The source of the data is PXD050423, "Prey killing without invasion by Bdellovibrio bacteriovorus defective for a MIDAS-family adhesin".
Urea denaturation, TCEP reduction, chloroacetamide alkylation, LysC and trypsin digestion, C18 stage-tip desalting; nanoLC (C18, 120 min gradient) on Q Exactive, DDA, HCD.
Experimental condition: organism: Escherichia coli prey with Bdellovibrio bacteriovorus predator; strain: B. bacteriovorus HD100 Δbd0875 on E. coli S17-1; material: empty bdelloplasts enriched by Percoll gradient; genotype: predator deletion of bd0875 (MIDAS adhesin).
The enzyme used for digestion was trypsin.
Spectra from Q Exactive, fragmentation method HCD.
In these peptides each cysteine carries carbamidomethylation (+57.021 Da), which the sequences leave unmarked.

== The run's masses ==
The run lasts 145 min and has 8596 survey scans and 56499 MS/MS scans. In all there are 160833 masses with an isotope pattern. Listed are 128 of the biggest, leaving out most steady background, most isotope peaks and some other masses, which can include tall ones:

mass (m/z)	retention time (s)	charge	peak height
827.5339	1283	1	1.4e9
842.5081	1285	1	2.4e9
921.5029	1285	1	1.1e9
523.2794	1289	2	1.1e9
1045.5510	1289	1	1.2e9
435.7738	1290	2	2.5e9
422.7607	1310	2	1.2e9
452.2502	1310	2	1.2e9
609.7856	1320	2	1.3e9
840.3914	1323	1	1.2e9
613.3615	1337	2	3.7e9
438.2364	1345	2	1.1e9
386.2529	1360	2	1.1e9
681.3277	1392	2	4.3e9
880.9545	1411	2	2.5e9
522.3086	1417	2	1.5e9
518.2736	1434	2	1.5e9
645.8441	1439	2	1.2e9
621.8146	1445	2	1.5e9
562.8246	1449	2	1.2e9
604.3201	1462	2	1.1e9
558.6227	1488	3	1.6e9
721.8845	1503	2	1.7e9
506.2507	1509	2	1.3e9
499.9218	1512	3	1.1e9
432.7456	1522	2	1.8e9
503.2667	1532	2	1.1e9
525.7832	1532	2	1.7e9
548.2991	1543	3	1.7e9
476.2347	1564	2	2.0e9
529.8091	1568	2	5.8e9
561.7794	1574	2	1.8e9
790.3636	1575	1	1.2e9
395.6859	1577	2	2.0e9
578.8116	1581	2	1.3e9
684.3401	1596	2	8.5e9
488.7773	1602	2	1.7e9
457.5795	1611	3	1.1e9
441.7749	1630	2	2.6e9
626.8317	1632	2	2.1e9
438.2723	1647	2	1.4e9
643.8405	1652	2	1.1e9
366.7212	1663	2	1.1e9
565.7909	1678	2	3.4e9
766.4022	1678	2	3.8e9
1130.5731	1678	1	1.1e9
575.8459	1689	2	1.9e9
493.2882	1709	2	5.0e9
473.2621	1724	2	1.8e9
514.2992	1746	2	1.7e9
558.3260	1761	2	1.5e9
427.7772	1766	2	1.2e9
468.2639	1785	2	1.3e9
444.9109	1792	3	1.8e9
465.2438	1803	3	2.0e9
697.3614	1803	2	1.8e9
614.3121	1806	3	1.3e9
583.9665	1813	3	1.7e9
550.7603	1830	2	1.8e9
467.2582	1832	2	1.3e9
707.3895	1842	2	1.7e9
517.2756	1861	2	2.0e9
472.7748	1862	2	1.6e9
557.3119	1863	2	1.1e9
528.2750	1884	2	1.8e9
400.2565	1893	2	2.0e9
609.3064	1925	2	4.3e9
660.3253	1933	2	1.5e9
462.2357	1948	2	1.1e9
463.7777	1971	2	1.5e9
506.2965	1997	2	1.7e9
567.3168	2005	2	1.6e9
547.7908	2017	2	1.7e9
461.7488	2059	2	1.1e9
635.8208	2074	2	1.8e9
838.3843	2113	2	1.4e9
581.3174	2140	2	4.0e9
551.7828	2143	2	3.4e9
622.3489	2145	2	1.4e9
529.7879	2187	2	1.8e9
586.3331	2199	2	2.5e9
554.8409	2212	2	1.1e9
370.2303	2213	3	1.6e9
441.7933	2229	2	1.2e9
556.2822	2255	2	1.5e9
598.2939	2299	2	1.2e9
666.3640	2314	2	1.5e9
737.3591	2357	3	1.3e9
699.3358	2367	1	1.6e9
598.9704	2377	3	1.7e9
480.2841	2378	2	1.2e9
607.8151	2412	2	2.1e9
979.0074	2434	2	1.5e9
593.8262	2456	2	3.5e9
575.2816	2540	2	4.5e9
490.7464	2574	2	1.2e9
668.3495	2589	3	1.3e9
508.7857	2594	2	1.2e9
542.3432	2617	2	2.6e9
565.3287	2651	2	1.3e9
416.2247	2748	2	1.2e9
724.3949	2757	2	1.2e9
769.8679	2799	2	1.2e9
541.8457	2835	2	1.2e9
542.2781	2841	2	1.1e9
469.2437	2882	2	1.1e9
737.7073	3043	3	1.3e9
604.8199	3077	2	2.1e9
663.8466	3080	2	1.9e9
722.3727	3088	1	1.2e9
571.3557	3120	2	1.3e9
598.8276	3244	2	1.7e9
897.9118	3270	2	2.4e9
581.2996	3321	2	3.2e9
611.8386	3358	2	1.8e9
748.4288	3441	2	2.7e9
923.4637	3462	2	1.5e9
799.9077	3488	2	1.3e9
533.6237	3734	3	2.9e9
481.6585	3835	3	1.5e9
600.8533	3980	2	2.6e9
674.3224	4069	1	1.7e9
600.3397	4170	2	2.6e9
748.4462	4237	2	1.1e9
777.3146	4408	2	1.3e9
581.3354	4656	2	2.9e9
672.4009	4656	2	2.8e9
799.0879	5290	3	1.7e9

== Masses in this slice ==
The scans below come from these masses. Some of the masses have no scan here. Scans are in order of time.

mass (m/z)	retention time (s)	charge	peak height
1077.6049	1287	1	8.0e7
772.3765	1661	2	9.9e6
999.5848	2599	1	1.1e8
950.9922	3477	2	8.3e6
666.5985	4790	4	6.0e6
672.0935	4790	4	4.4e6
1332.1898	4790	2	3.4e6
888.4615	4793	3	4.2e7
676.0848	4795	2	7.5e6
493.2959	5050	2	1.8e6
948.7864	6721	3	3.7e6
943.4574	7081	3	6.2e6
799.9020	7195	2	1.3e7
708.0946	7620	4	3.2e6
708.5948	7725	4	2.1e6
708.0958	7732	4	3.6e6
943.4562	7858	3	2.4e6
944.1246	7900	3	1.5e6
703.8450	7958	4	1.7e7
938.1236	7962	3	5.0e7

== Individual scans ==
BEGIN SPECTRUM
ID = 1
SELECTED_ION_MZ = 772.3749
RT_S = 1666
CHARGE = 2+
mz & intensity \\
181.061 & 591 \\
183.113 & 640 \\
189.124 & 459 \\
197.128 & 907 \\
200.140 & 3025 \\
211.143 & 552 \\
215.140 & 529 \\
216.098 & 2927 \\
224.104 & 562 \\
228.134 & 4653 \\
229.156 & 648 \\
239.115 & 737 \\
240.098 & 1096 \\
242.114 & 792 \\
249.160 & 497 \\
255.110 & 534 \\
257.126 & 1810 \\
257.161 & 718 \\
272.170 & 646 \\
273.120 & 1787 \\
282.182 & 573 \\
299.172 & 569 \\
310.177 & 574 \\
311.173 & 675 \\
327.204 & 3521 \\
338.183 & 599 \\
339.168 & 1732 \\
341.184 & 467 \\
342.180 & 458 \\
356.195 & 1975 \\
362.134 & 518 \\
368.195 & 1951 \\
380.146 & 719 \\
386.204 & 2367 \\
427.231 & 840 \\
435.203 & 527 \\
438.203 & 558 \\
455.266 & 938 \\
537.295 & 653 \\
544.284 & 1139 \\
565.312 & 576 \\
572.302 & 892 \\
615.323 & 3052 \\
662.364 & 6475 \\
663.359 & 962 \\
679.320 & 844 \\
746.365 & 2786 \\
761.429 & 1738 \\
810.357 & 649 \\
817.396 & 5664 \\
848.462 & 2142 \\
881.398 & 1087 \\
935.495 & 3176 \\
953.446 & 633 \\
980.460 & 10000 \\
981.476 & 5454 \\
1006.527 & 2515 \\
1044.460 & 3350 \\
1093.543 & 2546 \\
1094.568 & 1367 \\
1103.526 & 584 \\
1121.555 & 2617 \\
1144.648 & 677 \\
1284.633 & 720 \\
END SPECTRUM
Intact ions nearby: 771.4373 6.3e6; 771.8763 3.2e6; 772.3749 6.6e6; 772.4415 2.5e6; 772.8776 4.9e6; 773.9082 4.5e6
Putative peptide: GTTYDASSVPLYNR
How sure: 0.75
Close rivals: GTTYDASSVPIYNR [0.25]
Fragment annotation, assuming the first: {"565.312": "y4", "662.364": "y5", "761.429": "y6", "848.462": "y7", "935.495": "y8", "1006.527": "y9", "1121.555": "y10", "1284.633": "y11", "435.203": "y3-NH3", "1103.526": "y10-H2O", "242.114": "b3-H2O", "362.134": "int TYD-H2O", "380.146": "int TYD"}

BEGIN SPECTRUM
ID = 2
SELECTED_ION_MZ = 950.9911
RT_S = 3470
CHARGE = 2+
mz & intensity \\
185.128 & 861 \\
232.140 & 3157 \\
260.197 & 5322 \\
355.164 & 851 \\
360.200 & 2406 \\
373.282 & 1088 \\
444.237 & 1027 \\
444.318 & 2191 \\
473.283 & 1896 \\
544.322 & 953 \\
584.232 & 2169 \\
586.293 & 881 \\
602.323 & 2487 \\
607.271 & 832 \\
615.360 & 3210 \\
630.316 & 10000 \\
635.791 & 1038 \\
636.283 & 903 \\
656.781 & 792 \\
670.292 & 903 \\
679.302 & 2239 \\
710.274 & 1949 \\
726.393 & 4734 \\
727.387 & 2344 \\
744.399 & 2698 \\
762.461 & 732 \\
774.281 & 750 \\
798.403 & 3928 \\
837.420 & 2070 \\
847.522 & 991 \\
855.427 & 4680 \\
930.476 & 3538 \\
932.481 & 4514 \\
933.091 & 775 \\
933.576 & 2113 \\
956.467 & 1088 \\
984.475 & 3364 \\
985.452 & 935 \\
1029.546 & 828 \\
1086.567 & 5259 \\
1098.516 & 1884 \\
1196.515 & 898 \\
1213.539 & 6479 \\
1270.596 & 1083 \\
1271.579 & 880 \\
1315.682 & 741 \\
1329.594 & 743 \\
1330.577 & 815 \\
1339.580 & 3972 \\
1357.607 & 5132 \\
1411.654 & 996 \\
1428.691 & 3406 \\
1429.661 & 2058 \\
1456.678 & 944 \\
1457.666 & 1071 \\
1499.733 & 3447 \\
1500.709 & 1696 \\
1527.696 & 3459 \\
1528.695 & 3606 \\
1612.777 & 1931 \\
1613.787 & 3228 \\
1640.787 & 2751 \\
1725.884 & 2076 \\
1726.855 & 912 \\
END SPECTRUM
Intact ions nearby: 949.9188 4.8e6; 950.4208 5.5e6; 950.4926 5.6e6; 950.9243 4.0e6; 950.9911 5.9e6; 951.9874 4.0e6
Putative peptide: RWTWPAGENDGSVALLK isolated at M+1
How sure: 0.99
Fragment annotation: {"260.197": "y2", "373.282": "y3", "444.318": "y4", "444.237": "b3", "630.316": "b4", "798.403": "b6", "855.427": "b7", "984.475": "b8", "1098.516": "b9", "1213.539": "b10", "607.271": "b10^2", "635.791": "b11^2", "1357.607": "b12", "679.302": "b12^2", "1456.678": "b13", "1527.696": "b14", "1640.787": "b15", "1725.884": "y16-H2O", "1726.855": "y16-NH3", "837.420": "b7-H2O", "1196.515": "b10-NH3", "1339.580": "b12-H2O", "670.292": "b12-H2O^2", "602.323": "a4", "1329.594": "a12", "185.128": "int AL", "355.164": "int PAGE", "584.232": "int PAGEND", "1528.695": "b14 isotope"}

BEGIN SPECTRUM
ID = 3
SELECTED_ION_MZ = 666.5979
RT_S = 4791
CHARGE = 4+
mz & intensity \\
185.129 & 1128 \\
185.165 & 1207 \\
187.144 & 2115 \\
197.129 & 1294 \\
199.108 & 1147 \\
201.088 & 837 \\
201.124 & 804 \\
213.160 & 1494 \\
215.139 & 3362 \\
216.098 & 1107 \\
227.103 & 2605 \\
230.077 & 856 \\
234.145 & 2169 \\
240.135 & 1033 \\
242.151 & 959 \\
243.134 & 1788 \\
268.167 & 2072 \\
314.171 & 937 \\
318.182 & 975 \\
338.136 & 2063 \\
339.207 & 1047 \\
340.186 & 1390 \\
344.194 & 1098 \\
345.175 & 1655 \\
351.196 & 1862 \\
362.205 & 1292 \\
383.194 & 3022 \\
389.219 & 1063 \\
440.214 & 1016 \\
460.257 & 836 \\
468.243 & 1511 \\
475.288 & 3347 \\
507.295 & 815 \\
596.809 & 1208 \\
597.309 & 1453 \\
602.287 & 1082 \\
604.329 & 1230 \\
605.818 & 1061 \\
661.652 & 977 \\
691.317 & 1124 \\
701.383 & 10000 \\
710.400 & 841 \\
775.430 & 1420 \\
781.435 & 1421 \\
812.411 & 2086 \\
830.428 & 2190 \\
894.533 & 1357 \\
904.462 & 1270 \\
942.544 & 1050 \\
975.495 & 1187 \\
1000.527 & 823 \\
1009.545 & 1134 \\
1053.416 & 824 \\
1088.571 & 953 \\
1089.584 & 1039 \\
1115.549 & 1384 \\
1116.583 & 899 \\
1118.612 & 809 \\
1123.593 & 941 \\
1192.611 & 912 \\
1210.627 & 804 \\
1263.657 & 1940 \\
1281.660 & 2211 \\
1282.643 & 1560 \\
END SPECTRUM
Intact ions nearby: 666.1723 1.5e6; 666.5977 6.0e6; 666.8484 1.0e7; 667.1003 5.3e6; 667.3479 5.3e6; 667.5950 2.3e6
Putative peptide: LGFAIAHALDNSAPAVDGIEPELQSK
How sure: 0.99
Fragment annotation: {"234.145": "y2", "362.205": "y3", "475.288": "y4", "604.329": "y5", "701.383": "y6", "351.196": "y6^2", "830.428": "y7", "1000.527": "y9", "1115.549": "y10", "318.182": "b3", "389.219": "b4", "710.400": "b7", "781.435": "b8", "1009.545": "b10", "1123.593": "b11", "1210.627": "b12", "605.818": "b12^2", "1281.660": "b13", "344.194": "y3-H2O", "345.175": "y3-NH3", "812.411": "y7-H2O", "1192.611": "b12-H2O", "596.809": "b12-H2O^2", "597.309": "b12-NH3^2", "1263.657": "b13-H2O", "185.129": "int AI", "199.108": "int EP-CO", "215.139": "int IE-CO", "216.098": "int QS", "227.103": "int EP", "230.077": "int DN", "240.135": "int APA", "242.151": "int LQ", "243.134": "int IE", "268.167": "int PAV", "340.186": "int IEP", "383.194": "int PAVD", "440.214": "int PAVDG", "468.243": "int PELQ"}

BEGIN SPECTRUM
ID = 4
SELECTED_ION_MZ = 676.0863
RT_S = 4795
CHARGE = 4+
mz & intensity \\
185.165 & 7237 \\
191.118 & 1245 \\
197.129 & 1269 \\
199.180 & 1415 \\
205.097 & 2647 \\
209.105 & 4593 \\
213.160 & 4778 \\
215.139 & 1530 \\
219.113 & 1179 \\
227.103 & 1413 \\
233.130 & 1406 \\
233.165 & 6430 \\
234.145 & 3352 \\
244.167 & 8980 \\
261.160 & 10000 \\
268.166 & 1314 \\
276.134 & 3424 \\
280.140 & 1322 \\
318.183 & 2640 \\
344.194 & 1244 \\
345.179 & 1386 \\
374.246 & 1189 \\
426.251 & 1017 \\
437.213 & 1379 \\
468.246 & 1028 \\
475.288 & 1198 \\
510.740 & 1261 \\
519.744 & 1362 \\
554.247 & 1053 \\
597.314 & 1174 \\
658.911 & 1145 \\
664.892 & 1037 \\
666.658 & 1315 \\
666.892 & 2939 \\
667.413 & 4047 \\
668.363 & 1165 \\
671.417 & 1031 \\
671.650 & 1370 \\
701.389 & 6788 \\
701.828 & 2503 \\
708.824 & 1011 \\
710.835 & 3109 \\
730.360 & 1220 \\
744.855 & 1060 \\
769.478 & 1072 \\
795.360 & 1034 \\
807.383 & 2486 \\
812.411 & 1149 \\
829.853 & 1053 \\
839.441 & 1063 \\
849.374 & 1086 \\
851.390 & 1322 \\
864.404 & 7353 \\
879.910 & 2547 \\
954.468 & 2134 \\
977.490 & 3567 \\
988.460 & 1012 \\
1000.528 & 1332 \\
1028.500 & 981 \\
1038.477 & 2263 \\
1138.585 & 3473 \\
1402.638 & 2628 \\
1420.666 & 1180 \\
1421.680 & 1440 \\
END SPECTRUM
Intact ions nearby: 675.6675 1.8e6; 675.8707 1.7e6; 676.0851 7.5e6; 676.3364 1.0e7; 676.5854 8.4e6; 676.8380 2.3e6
Putative peptide: LGFAIAHALDNSAPAVDGIEPELQSK plus a calcium ion in place of two protons (+37.947 Da), site not determined
How sure: 0.40
Close rivals: another sequence or form [0.60]
Fragment annotation: {"234.145": "y2", "475.288": "y4", "701.389": "y6", "1000.528": "y9", "1420.666": "y13", "710.835": "y13^2", "318.183": "b3", "879.910": "b18^2", "344.194": "y3-H2O", "345.179": "y3-NH3", "812.411": "y7-H2O", "701.828": "y13-H2O^2", "268.166": "int PAV", "276.134": "int GFA", "280.140": "int AHA", "437.213": "int HALD", "468.246": "int PELQ", "1421.680": "y13 isotope"}

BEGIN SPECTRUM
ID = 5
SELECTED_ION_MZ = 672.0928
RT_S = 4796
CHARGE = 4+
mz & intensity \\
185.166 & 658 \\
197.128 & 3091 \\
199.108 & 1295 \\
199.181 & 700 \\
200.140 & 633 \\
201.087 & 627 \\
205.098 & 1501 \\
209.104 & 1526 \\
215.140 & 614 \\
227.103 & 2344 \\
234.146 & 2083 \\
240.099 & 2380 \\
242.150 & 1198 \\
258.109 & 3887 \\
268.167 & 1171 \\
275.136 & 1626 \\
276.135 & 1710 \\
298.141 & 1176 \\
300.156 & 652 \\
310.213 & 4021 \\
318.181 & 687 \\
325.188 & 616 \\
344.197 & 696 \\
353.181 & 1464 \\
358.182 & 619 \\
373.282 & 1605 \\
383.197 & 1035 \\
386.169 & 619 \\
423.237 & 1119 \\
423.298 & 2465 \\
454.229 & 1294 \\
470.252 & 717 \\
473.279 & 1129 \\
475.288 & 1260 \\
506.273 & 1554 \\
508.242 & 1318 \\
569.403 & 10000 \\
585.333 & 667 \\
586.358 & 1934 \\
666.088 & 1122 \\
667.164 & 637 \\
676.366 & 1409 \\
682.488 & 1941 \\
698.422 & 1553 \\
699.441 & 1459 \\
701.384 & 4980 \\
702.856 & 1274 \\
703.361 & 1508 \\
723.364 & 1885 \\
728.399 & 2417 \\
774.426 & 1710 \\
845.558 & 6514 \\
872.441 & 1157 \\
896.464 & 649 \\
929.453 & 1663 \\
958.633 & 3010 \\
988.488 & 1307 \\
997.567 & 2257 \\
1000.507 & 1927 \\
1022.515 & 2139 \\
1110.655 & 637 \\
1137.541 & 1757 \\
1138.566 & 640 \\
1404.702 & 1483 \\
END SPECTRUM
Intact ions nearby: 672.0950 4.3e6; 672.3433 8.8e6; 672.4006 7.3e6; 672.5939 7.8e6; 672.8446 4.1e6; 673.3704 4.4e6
Putative peptide: LGFAIAHALDNSAPAVDGIEPELQSK, carrying a sodium ion in place of a proton (+21.982 Da) at an undetermined site
How sure: 0.40
Close rivals: another sequence or form [0.60]
Fragment annotation: {"234.146": "y2", "475.288": "y4", "701.384": "y6", "1022.515": "y9", "1137.541": "y10", "1404.702": "y13", "702.856": "y13^2", "988.488": "y19^2", "318.181": "b3", "344.197": "y3-H2O", "703.361": "y13^2 isotope"}

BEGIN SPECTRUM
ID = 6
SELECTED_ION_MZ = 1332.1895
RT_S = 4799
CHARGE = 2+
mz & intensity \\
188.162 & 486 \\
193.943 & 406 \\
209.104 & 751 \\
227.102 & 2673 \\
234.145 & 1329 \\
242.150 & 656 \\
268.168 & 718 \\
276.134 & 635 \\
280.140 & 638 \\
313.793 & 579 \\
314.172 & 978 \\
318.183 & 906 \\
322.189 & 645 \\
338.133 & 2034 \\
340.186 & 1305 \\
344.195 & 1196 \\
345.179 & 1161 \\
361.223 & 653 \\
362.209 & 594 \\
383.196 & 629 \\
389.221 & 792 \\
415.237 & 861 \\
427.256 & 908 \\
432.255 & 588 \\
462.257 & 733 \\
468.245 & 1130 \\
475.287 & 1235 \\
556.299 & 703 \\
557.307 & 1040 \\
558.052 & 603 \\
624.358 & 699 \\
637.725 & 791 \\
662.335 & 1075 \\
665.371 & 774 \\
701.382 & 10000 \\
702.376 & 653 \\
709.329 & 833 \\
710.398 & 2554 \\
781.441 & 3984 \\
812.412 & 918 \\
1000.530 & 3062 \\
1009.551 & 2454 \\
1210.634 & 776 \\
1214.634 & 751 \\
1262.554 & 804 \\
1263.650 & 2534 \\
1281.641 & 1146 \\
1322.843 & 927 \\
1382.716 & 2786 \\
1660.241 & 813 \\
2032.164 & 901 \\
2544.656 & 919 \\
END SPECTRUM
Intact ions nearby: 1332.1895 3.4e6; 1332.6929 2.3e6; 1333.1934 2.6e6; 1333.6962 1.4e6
The same neutral mass as scan 3, at another charge and at about the same time. The peaks in common include that scan's b10, b12, b13, y2, y3, y4, y6 and y9.
Putative peptide: LGFAIAHALDNSAPAVDGIEPELQSK
How sure: 0.99
Fragment annotation: {"234.145": "y2", "362.209": "y3", "475.287": "y4", "701.382": "y6", "1000.530": "y9", "1214.634": "y11", "1382.716": "y13", "318.183": "b3", "389.221": "b4", "710.398": "b7", "781.441": "b8", "1009.551": "b10", "1210.634": "b12", "1281.641": "b13", "344.195": "y3-H2O", "345.179": "y3-NH3", "812.412": "y7-H2O", "1263.650": "b13-H2O", "361.223": "a4", "209.104": "int AH", "227.102": "int EP", "242.150": "int LQ", "268.168": "int PAV", "276.134": "int GFA", "280.140": "int AHA", "322.189": "int IAH", "340.186": "int IEP", "383.196": "int PAVD", "468.245": "int PELQ"}

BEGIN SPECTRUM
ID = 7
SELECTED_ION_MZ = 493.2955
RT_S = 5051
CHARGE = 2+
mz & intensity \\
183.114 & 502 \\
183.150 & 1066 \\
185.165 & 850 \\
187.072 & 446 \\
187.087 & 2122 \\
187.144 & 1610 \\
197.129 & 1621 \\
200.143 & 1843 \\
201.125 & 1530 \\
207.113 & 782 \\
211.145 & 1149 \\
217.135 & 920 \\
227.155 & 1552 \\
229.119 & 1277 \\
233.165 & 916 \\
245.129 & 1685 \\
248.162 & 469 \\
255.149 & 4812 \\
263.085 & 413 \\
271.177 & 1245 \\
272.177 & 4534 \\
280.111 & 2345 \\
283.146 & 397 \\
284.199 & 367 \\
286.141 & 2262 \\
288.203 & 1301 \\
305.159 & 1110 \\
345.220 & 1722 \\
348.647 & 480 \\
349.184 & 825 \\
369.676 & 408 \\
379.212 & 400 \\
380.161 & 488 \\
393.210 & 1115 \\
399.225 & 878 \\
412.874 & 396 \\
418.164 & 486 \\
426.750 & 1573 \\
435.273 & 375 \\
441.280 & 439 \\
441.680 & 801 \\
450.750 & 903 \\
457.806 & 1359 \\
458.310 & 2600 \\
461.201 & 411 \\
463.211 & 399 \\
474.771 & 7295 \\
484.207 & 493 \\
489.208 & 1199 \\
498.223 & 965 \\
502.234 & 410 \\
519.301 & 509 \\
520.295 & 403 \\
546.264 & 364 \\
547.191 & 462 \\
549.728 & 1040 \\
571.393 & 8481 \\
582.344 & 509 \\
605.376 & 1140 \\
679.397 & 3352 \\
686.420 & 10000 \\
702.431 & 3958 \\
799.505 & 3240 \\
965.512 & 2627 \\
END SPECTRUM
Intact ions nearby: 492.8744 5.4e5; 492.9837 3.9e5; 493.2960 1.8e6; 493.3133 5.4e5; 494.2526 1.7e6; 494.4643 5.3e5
Putative peptide: WIDLGLLR
How sure: 0.99
Fragment annotation: {"288.203": "y2", "458.310": "y4", "571.393": "y5", "686.420": "y6", "799.505": "y7", "271.177": "y2-NH3", "441.280": "y4-NH3", "272.177": "a2", "284.199": "int LGL", "286.141": "int DLG", "399.225": "int IDLG"}

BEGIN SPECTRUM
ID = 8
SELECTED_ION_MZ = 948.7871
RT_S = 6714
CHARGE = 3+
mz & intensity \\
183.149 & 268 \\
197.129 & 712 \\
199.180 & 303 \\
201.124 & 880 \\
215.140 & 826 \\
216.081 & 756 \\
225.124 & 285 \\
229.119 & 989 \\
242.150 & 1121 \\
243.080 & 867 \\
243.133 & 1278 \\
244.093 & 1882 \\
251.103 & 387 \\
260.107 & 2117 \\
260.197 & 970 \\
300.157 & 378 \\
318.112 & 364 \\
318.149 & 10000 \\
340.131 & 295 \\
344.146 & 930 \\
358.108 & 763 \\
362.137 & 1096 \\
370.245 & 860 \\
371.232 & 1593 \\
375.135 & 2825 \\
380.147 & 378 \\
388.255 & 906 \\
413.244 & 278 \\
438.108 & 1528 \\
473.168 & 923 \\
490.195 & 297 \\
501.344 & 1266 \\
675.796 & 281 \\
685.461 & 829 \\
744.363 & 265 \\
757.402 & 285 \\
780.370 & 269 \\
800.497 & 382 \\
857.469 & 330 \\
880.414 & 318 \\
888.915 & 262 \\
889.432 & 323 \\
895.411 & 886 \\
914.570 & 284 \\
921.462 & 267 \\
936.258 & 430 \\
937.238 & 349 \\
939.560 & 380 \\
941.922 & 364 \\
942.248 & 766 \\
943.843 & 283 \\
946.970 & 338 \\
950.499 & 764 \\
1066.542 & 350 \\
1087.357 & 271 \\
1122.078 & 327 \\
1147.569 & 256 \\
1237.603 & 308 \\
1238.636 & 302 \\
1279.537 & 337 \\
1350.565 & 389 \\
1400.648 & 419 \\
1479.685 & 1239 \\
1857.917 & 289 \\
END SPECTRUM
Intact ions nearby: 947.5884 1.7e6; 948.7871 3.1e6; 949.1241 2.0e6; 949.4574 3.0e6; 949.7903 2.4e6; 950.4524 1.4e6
Putative peptide: MQDYTLEADEGRDM[+15.9949]M[+15.9949]LLDALIQLK
How sure: 0.90
Fragment annotation: {"260.197": "y2", "388.255": "y3", "501.344": "y4", "685.461": "y6", "800.497": "y7", "946.970": "y16^2", "260.107": "b2", "375.135": "b3", "370.245": "y3-H2O", "371.232": "y3-NH3", "243.080": "b2-NH3", "358.108": "b3-NH3", "300.157": "int LDA", "362.137": "int DYT-H2O", "380.147": "int DYT", "413.244": "int LLDA"}

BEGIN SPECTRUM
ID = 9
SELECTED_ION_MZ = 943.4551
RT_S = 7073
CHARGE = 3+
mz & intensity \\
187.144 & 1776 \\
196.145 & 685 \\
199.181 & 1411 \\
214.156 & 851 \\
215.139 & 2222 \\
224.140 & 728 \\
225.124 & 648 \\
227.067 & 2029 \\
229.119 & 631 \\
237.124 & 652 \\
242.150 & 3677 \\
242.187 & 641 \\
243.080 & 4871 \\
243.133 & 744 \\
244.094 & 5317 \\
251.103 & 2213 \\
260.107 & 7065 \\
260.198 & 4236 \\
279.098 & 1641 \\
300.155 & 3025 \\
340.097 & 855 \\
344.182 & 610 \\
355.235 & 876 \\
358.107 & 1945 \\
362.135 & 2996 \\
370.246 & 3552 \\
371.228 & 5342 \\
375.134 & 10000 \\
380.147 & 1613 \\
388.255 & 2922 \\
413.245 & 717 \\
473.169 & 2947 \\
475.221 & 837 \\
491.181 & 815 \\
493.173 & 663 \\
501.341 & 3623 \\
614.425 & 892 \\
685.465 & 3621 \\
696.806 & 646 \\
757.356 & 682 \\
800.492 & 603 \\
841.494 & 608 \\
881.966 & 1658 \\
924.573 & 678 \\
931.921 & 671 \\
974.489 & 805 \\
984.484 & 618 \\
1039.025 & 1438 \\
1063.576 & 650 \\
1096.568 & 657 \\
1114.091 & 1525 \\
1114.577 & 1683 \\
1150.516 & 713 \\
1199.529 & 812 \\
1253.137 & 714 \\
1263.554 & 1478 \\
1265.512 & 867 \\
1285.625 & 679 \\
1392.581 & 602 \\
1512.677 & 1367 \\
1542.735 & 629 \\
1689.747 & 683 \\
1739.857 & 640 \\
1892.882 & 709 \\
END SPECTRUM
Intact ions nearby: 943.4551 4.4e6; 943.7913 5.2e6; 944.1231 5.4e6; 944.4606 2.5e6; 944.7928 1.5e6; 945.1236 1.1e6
Compared with scan 8, the neutral mass is about 16.00 Da lighter. Recurring here: that scan's b2, b3, y2, y3, y4, y6 and y7.
Putative peptide: MQDYTLEADEGRDMM[+15.9949]LLDALIQLK
How sure: 0.60
Close rivals: MQDYTLEADEGRDM[+15.9949]MLLDALIQLK [0.30]
Fragment annotation, assuming the first: {"260.198": "y2", "388.255": "y3", "501.341": "y4", "614.425": "y5", "685.465": "y6", "800.492": "y7", "974.489": "y17^2", "1039.025": "y18^2", "260.107": "b2", "375.134": "b3", "242.187": "y2-H2O", "370.246": "y3-H2O", "371.228": "y3-NH3", "243.080": "b2-NH3", "358.107": "b3-NH3", "1392.581": "b12-NH3", "187.144": "int TL-CO", "214.156": "int IQ-CO", "215.139": "int TL", "225.124": "int LE-H2O", "229.119": "int LD", "242.150": "int IQ", "243.133": "int LE", "244.094": "int QD", "251.103": "int DY-CO", "279.098": "int DY", "300.155": "int LDA", "344.182": "int TLE", "355.235": "int LIQ", "362.135": "int DYT-H2O", "380.147": "int DYT"}

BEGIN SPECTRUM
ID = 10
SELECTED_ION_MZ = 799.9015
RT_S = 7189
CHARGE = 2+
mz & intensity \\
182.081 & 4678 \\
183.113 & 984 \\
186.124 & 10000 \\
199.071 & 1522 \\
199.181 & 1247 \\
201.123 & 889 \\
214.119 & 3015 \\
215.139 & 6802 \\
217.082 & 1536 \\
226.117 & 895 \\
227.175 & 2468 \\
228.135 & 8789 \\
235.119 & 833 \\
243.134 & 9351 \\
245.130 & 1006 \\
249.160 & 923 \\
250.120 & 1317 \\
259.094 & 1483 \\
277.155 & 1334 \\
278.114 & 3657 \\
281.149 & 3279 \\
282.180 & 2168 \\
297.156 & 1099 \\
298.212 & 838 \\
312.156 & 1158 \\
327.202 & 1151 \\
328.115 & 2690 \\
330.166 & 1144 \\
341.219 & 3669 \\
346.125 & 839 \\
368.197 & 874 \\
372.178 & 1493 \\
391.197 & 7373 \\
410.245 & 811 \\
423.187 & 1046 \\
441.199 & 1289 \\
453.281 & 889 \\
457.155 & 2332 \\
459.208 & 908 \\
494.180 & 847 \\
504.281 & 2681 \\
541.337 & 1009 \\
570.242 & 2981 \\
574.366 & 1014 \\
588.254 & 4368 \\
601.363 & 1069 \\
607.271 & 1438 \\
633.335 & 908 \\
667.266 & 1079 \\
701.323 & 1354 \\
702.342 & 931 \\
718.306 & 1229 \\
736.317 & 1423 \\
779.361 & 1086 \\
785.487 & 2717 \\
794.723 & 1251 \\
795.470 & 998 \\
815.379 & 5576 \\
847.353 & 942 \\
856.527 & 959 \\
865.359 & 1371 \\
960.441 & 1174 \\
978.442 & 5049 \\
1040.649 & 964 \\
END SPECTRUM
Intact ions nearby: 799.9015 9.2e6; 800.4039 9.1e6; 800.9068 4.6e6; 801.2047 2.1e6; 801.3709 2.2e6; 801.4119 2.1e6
Putative peptide: IEESEINYLLNVY
How sure: 0.99
Fragment annotation: {"182.081": "y1", "281.149": "y2", "243.134": "b2", "372.178": "b3", "459.208": "b4", "588.254": "b5", "815.379": "b7", "978.442": "b8", "441.199": "b4-H2O", "570.242": "b5-H2O", "960.441": "b8-H2O", "215.139": "a2", "312.156": "int SEI-H2O", "327.202": "int LNV", "328.115": "int EES-H2O", "330.166": "int SEI", "341.219": "int LLN", "346.125": "int EES", "391.197": "int INY", "504.281": "int INYL"}

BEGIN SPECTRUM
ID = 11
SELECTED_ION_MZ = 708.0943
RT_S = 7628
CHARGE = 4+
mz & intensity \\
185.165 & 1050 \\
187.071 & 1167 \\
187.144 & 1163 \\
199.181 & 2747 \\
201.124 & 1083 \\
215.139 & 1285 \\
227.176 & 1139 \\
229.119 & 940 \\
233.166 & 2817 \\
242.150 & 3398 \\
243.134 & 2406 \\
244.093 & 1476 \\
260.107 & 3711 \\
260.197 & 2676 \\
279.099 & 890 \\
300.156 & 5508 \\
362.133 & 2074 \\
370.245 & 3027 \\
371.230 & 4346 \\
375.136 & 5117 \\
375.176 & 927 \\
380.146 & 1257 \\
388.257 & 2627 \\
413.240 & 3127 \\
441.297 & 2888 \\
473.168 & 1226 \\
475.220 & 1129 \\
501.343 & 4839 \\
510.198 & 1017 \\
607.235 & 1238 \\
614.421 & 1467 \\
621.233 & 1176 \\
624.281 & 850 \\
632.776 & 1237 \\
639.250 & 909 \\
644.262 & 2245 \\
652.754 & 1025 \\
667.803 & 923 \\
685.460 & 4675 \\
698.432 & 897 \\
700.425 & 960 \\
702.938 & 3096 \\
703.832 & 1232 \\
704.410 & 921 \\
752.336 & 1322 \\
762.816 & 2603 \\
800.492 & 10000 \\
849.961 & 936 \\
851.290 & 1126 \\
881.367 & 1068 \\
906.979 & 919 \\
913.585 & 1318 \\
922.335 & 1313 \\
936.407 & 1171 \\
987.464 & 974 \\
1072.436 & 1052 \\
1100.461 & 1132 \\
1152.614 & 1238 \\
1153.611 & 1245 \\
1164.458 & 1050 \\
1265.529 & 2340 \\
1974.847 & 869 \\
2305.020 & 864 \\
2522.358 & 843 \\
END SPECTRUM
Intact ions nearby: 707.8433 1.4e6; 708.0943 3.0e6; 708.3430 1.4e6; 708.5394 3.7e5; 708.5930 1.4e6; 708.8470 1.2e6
Putative peptide: MQDYTLEADEGRDMM[+15.9949]LLDALIQLK isolated at M+1
How sure: 0.55
Close rivals: MQDYTLEADEGRDM[+15.9949]MLLDALIQLK isolated at M+1 [0.45]
Fragment annotation, assuming the first: {"260.197": "y2", "388.257": "y3", "501.343": "y4", "614.421": "y5", "685.460": "y6", "800.492": "y7", "913.585": "y8", "260.107": "b2", "375.136": "b3", "639.250": "b5", "752.336": "b6", "881.367": "b7", "762.816": "b13^2", "1072.436": "b18^2", "370.245": "y3-H2O", "371.230": "y3-NH3", "621.233": "b5-H2O", "300.156": "int LDA", "380.146": "int DYT", "413.240": "int LLDA"}

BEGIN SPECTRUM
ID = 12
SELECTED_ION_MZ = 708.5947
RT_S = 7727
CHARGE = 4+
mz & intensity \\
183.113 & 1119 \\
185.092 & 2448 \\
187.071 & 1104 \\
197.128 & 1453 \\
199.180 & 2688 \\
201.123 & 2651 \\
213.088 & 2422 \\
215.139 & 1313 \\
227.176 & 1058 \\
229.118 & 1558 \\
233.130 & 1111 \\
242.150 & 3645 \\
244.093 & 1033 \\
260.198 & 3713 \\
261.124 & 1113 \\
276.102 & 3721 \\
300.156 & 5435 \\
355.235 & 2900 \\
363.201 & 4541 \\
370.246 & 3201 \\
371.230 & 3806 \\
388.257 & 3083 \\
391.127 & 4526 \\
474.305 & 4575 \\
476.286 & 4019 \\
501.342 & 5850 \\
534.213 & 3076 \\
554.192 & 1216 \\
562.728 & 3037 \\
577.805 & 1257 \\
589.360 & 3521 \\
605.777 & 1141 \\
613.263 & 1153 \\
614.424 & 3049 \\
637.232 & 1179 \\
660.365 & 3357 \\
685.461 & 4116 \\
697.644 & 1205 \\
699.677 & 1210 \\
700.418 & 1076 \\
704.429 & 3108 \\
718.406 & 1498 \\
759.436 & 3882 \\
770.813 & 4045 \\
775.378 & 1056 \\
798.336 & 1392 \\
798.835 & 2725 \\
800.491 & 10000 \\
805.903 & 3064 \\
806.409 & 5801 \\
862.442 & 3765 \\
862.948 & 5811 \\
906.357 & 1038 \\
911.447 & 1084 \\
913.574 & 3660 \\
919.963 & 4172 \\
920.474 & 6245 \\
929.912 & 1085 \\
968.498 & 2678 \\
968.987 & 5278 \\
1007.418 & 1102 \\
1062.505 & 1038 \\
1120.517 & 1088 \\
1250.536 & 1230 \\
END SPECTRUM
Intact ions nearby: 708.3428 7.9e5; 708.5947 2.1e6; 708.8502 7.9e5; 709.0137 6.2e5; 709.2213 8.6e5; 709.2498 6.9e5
Putative peptide: M[+15.9949]QDYTLEADEGRDMMLLDALIQLK isolated at M+3
How sure: 0.90
Fragment annotation: {"260.198": "y2", "388.257": "y3", "501.342": "y4", "614.424": "y5", "685.461": "y6", "800.491": "y7", "913.574": "y8", "276.102": "b2", "391.127": "b3", "554.192": "b4", "770.813": "b13^2", "370.246": "y3-H2O", "371.230": "y3-NH3", "637.232": "b5-H2O", "300.156": "int LDA", "355.235": "int LIQ"}

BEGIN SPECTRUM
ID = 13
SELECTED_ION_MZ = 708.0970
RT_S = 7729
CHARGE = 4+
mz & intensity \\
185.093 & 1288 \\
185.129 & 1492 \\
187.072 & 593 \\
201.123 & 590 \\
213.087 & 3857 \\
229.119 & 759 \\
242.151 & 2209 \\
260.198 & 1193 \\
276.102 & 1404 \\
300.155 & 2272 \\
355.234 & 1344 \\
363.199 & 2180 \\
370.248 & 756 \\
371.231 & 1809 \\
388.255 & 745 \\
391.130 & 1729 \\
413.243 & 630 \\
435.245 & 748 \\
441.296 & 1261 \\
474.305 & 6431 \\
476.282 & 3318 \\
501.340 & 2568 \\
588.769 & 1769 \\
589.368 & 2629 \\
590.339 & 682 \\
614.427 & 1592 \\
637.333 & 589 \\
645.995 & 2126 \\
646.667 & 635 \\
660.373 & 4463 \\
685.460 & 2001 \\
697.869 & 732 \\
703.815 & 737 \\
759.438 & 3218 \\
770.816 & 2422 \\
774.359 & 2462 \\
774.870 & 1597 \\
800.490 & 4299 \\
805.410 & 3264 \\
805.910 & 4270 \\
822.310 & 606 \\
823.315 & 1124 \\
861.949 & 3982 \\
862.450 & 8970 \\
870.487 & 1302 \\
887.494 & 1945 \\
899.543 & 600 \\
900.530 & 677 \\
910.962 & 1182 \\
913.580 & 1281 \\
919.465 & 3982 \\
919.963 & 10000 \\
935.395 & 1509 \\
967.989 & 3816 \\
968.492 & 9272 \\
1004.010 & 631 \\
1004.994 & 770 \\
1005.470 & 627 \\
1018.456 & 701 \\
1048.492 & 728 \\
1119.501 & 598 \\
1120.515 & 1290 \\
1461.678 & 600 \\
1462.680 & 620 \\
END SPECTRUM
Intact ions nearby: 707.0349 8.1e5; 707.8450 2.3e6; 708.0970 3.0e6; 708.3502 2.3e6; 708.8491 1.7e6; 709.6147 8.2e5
Putative peptide: M[+15.9949]QDYTLEADEGRDMMLLDALIQLK isolated at M+1
How sure: 0.90
Fragment annotation: {"260.198": "y2", "388.255": "y3", "501.340": "y4", "614.427": "y5", "685.460": "y6", "800.490": "y7", "913.580": "y8", "276.102": "b2", "391.130": "b3", "770.816": "b13^2", "370.248": "y3-H2O", "371.231": "y3-NH3"}

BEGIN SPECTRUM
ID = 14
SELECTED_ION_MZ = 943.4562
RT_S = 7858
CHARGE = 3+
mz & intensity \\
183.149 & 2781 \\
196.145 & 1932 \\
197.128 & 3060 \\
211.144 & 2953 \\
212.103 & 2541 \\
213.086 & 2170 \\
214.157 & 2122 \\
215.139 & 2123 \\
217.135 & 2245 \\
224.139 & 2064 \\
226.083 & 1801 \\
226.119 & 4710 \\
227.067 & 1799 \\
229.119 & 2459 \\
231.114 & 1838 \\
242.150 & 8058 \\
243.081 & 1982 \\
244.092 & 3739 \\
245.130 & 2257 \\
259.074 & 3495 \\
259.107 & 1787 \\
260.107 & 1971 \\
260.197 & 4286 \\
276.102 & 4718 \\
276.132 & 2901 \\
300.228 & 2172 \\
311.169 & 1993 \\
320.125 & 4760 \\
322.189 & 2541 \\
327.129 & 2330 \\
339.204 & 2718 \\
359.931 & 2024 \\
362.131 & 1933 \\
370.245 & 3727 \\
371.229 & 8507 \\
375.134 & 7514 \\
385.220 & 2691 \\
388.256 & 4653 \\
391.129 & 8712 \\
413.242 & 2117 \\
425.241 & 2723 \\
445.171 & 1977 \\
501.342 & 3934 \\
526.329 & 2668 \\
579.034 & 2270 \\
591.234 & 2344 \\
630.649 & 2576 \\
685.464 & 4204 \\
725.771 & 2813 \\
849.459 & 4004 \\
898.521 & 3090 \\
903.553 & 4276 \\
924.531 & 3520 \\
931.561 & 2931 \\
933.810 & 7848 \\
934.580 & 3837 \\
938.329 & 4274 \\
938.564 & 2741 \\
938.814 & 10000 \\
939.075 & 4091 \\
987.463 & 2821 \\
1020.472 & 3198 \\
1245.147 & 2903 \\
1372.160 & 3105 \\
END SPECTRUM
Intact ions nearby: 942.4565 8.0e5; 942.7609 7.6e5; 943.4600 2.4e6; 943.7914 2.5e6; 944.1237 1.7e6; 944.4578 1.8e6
Putative peptide: MQDYTLEADEGRDMM[+15.9949]LLDALIQLK
How sure: 0.40
Close rivals: M[+15.9949]QDYTLEADEGRDMMLLDALIQLK [0.25]; MQDYTLEADEGRDM[+15.9949]MLLDALIQLK [0.20]
Fragment annotation, assuming the first: {"260.197": "y2", "388.256": "y3", "501.342": "y4", "685.464": "y6", "260.107": "b2", "375.134": "b3", "370.245": "y3-H2O", "371.229": "y3-NH3", "243.081": "b2-NH3"}

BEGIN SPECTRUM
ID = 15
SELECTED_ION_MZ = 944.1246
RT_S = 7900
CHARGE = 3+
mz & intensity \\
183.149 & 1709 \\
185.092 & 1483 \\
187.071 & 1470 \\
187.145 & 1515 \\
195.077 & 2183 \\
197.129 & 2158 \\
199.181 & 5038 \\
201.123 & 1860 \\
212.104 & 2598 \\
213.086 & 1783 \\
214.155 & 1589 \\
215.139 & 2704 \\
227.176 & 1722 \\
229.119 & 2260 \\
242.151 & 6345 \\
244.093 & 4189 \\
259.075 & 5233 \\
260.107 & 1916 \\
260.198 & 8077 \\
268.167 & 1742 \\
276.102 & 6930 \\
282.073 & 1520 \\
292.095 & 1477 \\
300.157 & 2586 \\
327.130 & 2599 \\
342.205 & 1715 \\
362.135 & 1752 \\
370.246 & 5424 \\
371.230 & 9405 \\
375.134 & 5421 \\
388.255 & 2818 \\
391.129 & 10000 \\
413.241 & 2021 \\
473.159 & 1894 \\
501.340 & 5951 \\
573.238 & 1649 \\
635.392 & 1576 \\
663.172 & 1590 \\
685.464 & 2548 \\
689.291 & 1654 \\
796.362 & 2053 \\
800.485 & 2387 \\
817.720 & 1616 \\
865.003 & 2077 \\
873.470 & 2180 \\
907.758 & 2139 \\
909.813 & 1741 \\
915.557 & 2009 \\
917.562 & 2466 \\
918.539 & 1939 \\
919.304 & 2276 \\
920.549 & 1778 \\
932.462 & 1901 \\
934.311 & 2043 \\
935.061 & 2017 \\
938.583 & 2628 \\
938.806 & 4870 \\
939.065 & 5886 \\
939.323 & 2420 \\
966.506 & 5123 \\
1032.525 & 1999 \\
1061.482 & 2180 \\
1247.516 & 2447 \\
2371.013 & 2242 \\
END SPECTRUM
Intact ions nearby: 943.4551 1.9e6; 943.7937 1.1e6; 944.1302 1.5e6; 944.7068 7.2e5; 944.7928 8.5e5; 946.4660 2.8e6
Putative peptide: M[+15.9949]QDYTLEADEGRDMMLLDALIQLK isolated at M+2
How sure: 0.90
Fragment annotation: {"260.198": "y2", "388.255": "y3", "501.340": "y4", "685.464": "y6", "800.485": "y7", "873.470": "y15^2", "966.506": "y17^2", "276.102": "b2", "391.129": "b3", "370.246": "y3-H2O", "371.230": "y3-NH3", "212.104": "b2-CH4SO", "259.075": "b2-NH3", "327.130": "b3-CH4SO", "300.157": "int LDA", "342.205": "int LLD", "413.241": "int LLDA"}

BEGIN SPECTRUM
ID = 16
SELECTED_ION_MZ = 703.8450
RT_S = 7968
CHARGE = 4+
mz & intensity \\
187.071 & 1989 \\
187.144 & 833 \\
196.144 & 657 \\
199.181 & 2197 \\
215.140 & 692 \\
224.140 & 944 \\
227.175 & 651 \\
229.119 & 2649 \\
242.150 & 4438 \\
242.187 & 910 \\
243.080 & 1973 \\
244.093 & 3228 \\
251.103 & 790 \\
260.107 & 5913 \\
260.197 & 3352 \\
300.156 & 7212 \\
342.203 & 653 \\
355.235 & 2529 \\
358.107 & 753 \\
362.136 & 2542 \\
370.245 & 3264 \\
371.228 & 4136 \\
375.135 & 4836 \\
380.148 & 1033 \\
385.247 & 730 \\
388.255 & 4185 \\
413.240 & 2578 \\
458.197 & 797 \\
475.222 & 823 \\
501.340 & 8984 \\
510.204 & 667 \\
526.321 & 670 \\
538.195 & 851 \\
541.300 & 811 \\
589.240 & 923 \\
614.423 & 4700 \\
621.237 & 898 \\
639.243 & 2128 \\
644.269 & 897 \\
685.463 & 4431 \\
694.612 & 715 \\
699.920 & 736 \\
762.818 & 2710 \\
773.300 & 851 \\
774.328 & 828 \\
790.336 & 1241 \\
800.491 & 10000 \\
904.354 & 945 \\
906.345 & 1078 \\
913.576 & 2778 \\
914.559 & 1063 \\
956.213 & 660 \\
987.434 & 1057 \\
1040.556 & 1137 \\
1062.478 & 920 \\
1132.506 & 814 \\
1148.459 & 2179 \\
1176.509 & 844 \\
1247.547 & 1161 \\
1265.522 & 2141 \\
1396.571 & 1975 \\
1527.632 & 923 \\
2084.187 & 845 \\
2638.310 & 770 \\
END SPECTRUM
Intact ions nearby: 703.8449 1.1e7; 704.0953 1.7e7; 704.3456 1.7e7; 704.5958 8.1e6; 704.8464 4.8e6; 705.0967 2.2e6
Relative to scan 8, the neutral mass is about 31.99 Da lighter. Shared peaks include scan 8's b2, b3, y2, y3, y4, y6 and y7.
Putative peptide: MQDYTLEADEGRDMMLLDALIQLK
How sure: 0.99
Fragment annotation: {"260.197": "y2", "388.255": "y3", "501.340": "y4", "614.423": "y5", "685.463": "y6", "800.491": "y7", "913.576": "y8", "260.107": "b2", "375.135": "b3", "538.195": "b4", "639.243": "b5", "762.818": "b13^2", "242.187": "y2-H2O", "370.245": "y3-H2O", "371.228": "y3-NH3", "243.080": "b2-NH3", "358.107": "b3-NH3", "621.237": "b5-H2O", "510.204": "a4", "187.071": "int AD", "187.144": "int TL-CO", "199.181": "int LL-CO", "215.140": "int TL", "227.175": "int LL", "229.119": "int LD", "242.150": "int IQ", "244.093": "int QD", "300.156": "int LDA", "342.203": "int LLD", "355.235": "int LIQ", "362.136": "int DYT-H2O", "380.148": "int DYT", "413.240": "int LLDA", "458.197": "int DEGR"}

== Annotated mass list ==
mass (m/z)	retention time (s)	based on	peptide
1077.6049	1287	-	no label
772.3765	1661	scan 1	GTTYDASSVPLYNR (I or L uncertain)
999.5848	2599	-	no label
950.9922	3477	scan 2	RWTWPAGENDGSVALLK isolated at M+1
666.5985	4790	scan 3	LGFAIAHALDNSAPAVDGIEPELQSK
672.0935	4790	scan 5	LGFAIAHALDNSAPAVDGIEPELQSK with a sodium ion in place of a proton (+21.982 Da); the site is not settled (only a guess)
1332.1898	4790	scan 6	LGFAIAHALDNSAPAVDGIEPELQSK
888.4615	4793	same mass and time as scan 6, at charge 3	LGFAIAHALDNSAPAVDGIEPELQSK
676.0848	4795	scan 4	LGFAIAHALDNSAPAVDGIEPELQSK and a calcium ion in place of two protons (+37.947 Da), position not fixed by the fragments (only a guess)
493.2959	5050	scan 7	WIDLGLLR
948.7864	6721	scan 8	MQDYTLEADEGRDM[+15.9949]M[+15.9949]LLDALIQLK
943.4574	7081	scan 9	MQDYTLEADEGRDMM[+15.9949]LLDALIQLK (site uncertain)
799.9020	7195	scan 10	IEESEINYLLNVY
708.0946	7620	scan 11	MQDYTLEADEGRDMM[+15.9949]LLDALIQLK isolated at M+1 (site uncertain)
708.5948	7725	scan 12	M[+15.9949]QDYTLEADEGRDMMLLDALIQLK isolated at M+3
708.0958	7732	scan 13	M[+15.9949]QDYTLEADEGRDMMLLDALIQLK isolated at M+1
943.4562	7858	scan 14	MQDYTLEADEGRDMM[+15.9949]LLDALIQLK (site uncertain)
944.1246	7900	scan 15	M[+15.9949]QDYTLEADEGRDMMLLDALIQLK isolated at M+2
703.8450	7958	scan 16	MQDYTLEADEGRDMMLLDALIQLK
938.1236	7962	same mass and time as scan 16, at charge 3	MQDYTLEADEGRDMMLLDALIQLK